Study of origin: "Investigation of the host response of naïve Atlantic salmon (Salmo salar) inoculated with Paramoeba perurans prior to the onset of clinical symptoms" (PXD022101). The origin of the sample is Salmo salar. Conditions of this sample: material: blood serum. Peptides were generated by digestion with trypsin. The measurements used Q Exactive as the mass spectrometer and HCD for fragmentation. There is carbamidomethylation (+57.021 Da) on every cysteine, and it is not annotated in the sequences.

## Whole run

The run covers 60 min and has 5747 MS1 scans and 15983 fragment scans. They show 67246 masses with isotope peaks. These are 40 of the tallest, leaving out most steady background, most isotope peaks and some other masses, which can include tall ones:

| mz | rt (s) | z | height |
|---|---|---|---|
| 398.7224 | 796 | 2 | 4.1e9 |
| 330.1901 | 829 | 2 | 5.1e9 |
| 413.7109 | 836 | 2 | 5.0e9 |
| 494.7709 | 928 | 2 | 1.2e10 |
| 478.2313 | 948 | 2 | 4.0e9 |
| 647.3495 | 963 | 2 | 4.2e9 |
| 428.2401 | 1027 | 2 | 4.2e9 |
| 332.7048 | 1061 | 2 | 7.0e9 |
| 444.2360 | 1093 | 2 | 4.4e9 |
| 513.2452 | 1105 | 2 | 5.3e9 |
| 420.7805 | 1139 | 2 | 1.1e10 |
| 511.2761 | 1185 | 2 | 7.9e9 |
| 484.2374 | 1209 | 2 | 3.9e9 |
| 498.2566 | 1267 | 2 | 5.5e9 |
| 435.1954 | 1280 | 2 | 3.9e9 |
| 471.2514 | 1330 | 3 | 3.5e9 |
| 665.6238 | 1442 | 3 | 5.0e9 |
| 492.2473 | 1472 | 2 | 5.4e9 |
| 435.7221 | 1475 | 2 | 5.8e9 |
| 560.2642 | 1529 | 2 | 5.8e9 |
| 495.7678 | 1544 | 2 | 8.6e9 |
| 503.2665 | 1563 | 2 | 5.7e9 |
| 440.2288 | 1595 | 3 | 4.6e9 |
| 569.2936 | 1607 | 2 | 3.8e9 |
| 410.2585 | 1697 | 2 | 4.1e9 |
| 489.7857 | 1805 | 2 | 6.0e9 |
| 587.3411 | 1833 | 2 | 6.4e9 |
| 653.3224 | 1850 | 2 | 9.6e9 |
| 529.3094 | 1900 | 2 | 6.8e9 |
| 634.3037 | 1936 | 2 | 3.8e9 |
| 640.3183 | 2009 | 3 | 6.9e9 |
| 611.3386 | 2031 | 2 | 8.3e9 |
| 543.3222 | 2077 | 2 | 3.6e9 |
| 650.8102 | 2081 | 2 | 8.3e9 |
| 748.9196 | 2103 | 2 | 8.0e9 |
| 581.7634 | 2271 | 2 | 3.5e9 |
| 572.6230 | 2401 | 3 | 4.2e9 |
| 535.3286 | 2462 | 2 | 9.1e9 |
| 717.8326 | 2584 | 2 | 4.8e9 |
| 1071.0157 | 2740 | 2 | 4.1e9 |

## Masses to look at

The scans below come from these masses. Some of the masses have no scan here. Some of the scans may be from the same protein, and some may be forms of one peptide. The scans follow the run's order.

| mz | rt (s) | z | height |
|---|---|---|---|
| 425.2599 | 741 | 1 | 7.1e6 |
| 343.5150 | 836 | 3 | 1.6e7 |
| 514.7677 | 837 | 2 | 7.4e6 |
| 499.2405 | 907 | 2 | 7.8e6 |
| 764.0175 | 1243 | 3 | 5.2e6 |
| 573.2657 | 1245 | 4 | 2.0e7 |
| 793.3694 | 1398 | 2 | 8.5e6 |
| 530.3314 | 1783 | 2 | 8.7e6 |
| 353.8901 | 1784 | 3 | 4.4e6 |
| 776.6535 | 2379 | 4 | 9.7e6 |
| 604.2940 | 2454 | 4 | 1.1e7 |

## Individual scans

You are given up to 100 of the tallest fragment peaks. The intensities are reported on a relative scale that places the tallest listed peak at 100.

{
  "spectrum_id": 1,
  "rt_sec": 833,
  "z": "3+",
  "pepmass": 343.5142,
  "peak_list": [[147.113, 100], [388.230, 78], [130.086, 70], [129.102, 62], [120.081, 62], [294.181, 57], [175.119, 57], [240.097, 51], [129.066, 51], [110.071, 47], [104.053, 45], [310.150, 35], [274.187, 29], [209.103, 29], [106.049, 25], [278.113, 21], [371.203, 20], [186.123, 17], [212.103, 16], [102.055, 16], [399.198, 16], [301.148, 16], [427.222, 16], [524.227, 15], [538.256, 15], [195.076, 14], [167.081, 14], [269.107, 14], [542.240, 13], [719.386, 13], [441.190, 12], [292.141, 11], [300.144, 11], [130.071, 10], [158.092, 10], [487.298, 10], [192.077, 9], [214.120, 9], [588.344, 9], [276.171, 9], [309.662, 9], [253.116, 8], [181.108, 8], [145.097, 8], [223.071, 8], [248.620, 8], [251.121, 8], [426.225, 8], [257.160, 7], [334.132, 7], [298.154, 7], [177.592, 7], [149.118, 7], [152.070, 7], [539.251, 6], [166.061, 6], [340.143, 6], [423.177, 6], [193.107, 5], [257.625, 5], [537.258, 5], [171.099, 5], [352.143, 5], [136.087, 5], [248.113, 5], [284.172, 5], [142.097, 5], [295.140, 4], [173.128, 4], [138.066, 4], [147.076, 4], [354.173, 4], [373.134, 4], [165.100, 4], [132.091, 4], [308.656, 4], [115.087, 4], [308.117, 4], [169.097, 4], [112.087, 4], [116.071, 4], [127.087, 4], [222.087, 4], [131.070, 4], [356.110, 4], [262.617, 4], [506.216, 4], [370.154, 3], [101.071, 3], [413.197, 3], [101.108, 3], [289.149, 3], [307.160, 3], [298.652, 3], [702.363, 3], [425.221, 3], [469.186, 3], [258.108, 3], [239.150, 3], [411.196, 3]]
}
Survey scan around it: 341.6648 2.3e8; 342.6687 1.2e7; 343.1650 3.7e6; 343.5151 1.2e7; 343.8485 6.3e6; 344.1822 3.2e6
Plausible peptides:
- TAHMTVNVR - firm, 99%
What each peak is: immonium M at 104.053 | immonium H at 110.071 | immonium R-NH3 at 112.087 | a2 at 145.097 | y1-NH3 at 158.092 | y1 at 175.119 | y2-NH3 at 257.160 | b5-H2O^2 at 262.617 | y2 at 274.187 | b3-H2O at 292.141 | b3 at 310.150 | int. AHM at 340.143 | int. HMT-H2O at 352.143 | int. HMT at 370.154 | y3-NH3 at 371.203 | y3 at 388.230 | a4 at 413.197 | b4-H2O at 423.177 | b4 at 441.190 | y4 at 487.298 | b5-H2O at 524.227 | b5 at 542.240 | y5 at 588.344 | y6-NH3 at 702.363 | y6 at 719.386

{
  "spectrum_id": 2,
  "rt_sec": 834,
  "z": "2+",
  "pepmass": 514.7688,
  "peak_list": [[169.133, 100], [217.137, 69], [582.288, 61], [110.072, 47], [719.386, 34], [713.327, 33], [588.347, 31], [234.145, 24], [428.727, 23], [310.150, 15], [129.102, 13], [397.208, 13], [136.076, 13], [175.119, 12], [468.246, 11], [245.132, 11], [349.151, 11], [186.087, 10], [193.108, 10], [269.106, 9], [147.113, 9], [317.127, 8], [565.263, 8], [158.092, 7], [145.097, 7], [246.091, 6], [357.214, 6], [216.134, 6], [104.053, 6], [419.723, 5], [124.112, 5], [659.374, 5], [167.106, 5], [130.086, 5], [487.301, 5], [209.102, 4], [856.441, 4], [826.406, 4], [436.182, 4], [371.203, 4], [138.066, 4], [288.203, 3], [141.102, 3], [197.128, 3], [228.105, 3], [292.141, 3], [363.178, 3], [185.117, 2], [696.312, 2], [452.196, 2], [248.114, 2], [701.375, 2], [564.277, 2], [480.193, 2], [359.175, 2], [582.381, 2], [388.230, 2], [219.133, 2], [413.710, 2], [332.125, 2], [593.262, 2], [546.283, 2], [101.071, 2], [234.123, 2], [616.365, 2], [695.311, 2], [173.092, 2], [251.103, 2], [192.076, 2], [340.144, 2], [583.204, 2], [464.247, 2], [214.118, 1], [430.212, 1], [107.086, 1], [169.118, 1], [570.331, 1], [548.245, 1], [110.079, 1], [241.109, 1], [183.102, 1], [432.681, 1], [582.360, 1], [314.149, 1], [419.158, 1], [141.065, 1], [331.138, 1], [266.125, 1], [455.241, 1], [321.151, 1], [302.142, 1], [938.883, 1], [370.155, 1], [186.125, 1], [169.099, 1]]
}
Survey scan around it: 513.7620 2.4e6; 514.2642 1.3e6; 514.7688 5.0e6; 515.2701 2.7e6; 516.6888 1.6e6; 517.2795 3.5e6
Same neutral mass as scan 1, at another charge and at about the same time. The peaks in common include scan 1's b3, y1, y3, y4, y5 and y6.
Plausible peptides:
- TAHMTVNVR - firm, 99%
What each peak is: immonium M at 104.053 | immonium H at 110.072 | a2 at 145.097 | y1-NH3 at 158.092 | b2 at 173.092 | y1 at 175.119 | b3-H2O at 292.141 | b3 at 310.150 | int. AHM at 340.144 | int. HMT at 370.155 | y3-NH3 at 371.203 | y3 at 388.230 | y7-H2O^2 at 419.723 | y7^2 at 428.727 | y8-H2O^2 at 455.241 | y8^2 at 464.247 | y4 at 487.301 | y5-H2O at 570.331 | y5 at 588.347 | y6-H2O at 701.375 | y6 at 719.386 | y7 at 856.441

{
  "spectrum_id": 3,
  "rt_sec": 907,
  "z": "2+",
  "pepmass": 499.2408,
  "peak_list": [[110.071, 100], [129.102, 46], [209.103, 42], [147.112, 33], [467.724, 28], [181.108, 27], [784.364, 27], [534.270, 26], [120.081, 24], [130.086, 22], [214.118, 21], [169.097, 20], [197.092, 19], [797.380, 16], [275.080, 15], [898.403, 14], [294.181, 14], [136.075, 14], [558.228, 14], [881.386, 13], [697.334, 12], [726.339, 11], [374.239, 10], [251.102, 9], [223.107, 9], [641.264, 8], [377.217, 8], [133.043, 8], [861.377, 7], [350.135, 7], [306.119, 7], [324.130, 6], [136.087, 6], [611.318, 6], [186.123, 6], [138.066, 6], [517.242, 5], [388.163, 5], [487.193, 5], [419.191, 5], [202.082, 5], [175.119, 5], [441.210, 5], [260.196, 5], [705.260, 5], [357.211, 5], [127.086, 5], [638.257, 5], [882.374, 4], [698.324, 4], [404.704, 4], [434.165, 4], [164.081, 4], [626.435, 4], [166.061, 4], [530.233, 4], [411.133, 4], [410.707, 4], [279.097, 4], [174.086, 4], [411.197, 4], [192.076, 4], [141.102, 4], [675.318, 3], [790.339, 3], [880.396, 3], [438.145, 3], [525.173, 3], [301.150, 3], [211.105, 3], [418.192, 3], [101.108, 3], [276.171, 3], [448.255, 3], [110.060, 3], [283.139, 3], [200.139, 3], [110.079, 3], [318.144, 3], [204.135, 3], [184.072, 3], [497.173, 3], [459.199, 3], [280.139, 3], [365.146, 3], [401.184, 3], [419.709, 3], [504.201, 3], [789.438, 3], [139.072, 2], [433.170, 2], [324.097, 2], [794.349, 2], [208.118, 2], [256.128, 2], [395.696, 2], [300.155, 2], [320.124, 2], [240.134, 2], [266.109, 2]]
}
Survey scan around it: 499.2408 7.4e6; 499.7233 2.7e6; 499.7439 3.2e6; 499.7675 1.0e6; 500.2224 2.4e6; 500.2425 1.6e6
Plausible peptides:
- VNSYCNLK - firm, 99%
What each peak is: immonium K at 101.108 | y1-H2O at 129.102 | y1-NH3 at 130.086 | immonium C(cam) at 133.043 | immonium Y at 136.075 | y1 at 147.112 | a2 at 186.123 | b2-NH3 at 197.092 | b2 at 214.118 | y2 at 260.196 | b3-H2O at 283.139 | b3 at 301.150 | y3-NH3 at 357.211 | int. NSY at 365.146 | y3 at 374.239 | int. CNL at 388.163 | int. SYC at 411.133 | int. YCN at 438.145 | y4-NH3 at 517.242 | int. NSYC at 525.173 | y4 at 534.270 | y5 at 697.334 | y6 at 784.364 | y7-H2O at 880.396 | y7-NH3 at 881.386 | y7 at 898.403
Further peaks fit a co-eluting peptide: HADYAM[+15.9949]FK, 2+, precursor 499.72. Ions: b2 at 209.103 | y2 at 294.181 | b3 at 324.130 | b4 at 487.193 | b5 at 558.228 | y5 at 675.318 | b6 at 705.260 | y6 at 790.339 | y7 at 861.377

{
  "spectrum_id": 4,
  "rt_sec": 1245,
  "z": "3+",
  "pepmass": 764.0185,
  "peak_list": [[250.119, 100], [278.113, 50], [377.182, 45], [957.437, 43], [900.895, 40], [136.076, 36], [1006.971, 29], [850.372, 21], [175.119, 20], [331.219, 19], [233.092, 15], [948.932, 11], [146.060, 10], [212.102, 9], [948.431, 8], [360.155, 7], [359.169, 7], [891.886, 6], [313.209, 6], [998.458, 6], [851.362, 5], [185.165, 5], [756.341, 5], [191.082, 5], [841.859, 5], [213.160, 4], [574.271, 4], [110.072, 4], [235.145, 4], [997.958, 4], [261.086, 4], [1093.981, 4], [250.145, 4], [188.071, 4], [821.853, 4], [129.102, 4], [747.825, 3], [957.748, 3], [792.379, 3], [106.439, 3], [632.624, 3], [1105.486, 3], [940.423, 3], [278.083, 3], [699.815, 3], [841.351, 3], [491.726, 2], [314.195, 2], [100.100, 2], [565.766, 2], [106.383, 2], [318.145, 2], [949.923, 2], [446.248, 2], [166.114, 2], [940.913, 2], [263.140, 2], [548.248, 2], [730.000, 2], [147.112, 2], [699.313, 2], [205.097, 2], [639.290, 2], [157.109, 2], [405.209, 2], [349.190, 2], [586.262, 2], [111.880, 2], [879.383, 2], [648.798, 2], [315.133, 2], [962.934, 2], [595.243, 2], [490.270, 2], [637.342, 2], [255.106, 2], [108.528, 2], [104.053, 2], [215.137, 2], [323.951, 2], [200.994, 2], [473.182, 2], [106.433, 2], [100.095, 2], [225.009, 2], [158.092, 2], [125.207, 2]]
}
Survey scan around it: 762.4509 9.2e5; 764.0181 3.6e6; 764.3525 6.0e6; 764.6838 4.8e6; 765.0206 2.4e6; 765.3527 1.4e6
Plausible peptides:
- NYVLTGMNSYHSNPHEDRR - firm, 99%
What each peak is: immonium M at 104.053 | immonium H at 110.072 | immonium Y at 136.076 | y1-H2O at 157.109 | y1-NH3 at 158.092 | y2^2 at 166.114 | y1 at 175.119 | int. VL-CO at 185.165 | int. NP at 212.102 | int. VL at 213.160 | int. LT at 215.137 | int. YV-CO at 235.145 | a2 at 250.119 | b2-NH3 at 261.086 | int. YV at 263.140 | b2 at 278.113 | y2-H2O at 313.209 | y2-NH3 at 314.195 | y2 at 331.219 | a3 at 349.190 | b3-H2O at 359.169 | b3-NH3 at 360.155 | b3 at 377.182 | y3 at 446.248 | b4 at 490.270 | y9^2 at 574.271 | y11^2 at 699.313 | y11^2+i at 699.815 | y12-NH3^2 at 747.825 | y12^2 at 756.341 | y6-NH3 at 792.379 | y13^2 at 821.853 | y14-NH3^2 at 841.859 | y14^2 at 850.372 | y15-H2O^2 at 891.886 | y15^2 at 900.895 | y16-H2O^2 at 948.431 | y16-NH3^2 at 948.932 | y16^2 at 957.437 | y17-H2O^2 at 997.958 | y17-NH3^2 at 998.458 | y17^2 at 1006.971

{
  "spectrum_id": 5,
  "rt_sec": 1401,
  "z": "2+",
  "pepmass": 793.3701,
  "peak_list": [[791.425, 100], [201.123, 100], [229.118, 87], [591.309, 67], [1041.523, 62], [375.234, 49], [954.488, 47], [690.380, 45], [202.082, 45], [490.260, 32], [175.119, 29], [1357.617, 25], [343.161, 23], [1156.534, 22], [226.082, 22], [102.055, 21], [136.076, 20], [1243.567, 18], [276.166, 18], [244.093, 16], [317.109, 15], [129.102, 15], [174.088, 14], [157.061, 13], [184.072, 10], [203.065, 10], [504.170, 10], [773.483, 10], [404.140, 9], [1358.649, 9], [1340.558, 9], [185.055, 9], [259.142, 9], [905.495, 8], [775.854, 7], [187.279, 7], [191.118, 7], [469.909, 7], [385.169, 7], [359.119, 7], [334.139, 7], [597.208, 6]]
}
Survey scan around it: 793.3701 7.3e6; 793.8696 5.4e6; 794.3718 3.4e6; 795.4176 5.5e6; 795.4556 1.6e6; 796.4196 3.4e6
Plausible peptides:
- VENSDSYTVTDVTR - firm, 99%
What each peak is: immonium E at 102.055 | immonium Y at 136.076 | int. NS-CO at 174.088 | y1 at 175.119 | int. NS-H2O at 184.072 | int. SD-H2O at 185.055 | a2 at 201.123 | int. NS at 202.082 | int. SD at 203.065 | int. EN-H2O at 226.082 | b2 at 229.118 | int. EN at 244.093 | y2-NH3 at 259.142 | y2 at 276.166 | int. NSD at 317.109 | b3 at 343.161 | y3 at 375.234 | int. NSDS at 404.140 | y4 at 490.260 | y5 at 591.309 | y6 at 690.380 | y7 at 791.425 | y8 at 954.488 | y9 at 1041.523 | y12 at 1357.617

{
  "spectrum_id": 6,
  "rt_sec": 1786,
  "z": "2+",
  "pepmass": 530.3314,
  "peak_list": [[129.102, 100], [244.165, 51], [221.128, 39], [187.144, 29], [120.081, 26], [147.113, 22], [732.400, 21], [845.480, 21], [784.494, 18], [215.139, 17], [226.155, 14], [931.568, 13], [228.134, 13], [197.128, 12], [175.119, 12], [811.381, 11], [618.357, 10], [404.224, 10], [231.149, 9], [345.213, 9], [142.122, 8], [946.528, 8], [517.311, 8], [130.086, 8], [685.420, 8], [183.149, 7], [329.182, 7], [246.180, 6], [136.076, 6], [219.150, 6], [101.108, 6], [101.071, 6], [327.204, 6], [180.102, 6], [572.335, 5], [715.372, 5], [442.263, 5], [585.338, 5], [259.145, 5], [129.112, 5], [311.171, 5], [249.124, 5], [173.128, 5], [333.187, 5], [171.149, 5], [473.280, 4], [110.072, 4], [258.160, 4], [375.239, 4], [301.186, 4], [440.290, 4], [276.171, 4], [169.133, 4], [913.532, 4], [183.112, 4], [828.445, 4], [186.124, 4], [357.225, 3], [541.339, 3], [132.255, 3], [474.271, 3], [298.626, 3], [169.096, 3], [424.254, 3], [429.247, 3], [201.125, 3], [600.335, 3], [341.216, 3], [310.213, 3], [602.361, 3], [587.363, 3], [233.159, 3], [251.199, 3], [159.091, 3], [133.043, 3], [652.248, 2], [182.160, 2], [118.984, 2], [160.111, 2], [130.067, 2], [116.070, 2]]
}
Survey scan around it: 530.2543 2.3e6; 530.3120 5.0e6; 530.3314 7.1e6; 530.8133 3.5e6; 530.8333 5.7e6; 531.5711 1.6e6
Plausible peptides:
- KFVLNLTPK - firm, 99%
What each peak is: a1 at 101.108 | immonium F at 120.081 | y1-H2O at 129.102 | y1-NH3 at 130.086 | y1 at 147.113 | y2-H2O at 226.155 | y2 at 244.165 | b2-H2O at 258.160 | b2-NH3 at 259.145 | b2 at 276.171 | int. NLT-H2O at 311.171 | y3-H2O at 327.204 | int. NLT at 329.182 | int. LNL at 341.216 | y3 at 345.213 | b3-H2O at 357.225 | b3 at 375.239 | y4-H2O at 440.290 | int. LNLT at 442.263 | int. FVLN at 474.271 | y5 at 572.335 | b5-NH3 at 585.338 | b5 at 602.361 | y6 at 685.420 | y7 at 784.494 | y8 at 931.568

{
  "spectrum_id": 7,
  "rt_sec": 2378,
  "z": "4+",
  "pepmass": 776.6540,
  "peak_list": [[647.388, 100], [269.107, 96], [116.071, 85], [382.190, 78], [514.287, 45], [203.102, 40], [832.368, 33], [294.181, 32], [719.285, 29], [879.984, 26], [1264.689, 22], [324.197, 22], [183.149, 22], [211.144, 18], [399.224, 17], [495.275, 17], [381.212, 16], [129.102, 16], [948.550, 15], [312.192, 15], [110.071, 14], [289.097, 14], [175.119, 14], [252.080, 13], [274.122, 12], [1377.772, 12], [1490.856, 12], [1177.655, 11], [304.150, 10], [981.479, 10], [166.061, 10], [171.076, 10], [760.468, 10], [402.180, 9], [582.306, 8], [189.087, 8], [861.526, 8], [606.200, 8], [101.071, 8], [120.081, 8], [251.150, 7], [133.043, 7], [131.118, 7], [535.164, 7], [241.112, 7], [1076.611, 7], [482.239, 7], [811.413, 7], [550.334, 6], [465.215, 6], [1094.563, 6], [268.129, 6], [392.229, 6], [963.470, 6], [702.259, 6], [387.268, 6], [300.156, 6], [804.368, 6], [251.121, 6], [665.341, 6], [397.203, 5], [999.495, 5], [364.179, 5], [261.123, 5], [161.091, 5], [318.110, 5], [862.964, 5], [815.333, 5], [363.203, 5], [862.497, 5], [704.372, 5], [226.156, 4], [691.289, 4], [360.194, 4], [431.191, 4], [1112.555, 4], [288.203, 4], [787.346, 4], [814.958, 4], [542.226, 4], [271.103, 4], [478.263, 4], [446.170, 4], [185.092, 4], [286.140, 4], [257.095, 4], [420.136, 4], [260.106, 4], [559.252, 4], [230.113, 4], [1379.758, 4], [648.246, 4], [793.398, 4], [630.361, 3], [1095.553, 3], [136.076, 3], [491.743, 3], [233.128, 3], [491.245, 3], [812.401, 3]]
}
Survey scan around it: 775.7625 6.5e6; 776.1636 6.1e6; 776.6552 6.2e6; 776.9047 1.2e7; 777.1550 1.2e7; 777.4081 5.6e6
Plausible peptides: no confident match

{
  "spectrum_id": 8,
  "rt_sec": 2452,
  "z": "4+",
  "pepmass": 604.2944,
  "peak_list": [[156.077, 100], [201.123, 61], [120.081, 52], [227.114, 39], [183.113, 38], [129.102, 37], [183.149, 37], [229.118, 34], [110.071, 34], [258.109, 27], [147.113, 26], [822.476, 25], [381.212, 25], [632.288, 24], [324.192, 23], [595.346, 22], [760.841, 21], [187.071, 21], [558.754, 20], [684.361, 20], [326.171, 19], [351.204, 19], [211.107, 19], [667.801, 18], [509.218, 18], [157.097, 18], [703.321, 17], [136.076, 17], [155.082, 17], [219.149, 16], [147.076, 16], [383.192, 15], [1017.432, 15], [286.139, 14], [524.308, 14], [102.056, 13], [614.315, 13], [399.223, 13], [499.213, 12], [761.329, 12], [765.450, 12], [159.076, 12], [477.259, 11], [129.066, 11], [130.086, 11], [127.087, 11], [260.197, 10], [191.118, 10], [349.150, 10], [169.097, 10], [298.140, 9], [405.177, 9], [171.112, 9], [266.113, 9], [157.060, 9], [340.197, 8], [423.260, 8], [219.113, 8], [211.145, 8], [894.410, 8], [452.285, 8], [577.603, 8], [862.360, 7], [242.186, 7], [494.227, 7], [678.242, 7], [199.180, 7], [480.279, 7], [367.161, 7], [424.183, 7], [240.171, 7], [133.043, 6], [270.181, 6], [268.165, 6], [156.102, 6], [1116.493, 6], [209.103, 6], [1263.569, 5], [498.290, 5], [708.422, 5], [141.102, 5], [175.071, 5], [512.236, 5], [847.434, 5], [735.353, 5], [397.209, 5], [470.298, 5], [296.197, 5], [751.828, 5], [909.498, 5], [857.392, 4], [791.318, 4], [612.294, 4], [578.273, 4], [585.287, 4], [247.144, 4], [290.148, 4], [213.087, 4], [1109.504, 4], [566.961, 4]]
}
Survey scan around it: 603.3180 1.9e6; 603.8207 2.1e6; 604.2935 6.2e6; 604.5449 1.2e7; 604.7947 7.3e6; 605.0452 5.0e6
Plausible peptides: no confident match

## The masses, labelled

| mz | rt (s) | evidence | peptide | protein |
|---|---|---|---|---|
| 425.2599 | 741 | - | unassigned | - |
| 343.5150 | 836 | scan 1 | TAHMTVNVR | Vascular cell adhesion protein 1 isoform X1 (A0A1S3QXK6) |
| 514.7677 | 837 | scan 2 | TAHMTVNVR | Vascular cell adhesion protein 1 isoform X1 (A0A1S3QXK6) |
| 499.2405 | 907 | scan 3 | VNSYCNLK | Hemagglutinin/amebocyte aggregation factor (A0ABM3DAF0) |
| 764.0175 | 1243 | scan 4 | NYVLTGMNSYHSNPHEDRR | Hemagglutinin/amebocyte aggregation factor (A0ABM3DAF0) |
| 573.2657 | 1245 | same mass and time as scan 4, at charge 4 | NYVLTGMNSYHSNPHEDRR | Hemagglutinin/amebocyte aggregation factor (A0ABM3DAF0) |
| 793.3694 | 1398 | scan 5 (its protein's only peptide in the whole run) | VENSDSYTVTDVTR | CD166 antigen homolog A isoform X1 (A0A1S3NT59) (rests on one peptide) |
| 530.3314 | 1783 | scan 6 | KFVLNLTPK | Vascular cell adhesion protein 1 isoform X1 (A0A1S3QXK6) |
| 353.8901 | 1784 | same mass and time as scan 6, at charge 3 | KFVLNLTPK | Vascular cell adhesion protein 1 isoform X1 (A0A1S3QXK6) |
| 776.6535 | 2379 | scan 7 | unassigned | - |
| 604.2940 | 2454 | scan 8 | unassigned | - |

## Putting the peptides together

- Scans 1, 2 and 6: 2 peptides of Vascular cell adhesion protein 1 isoform X1 (LOC106598299, A0A1S3QXK6). These scans cover residues 49-57 and 513-521 of its 646 residues.
- Scans 3 and 4: 2 peptides of Hemagglutinin/amebocyte aggregation factor (LOC106599956, A0ABM3DAF0). These scans cover residues 110-128 and 136-143 of its 194 residues.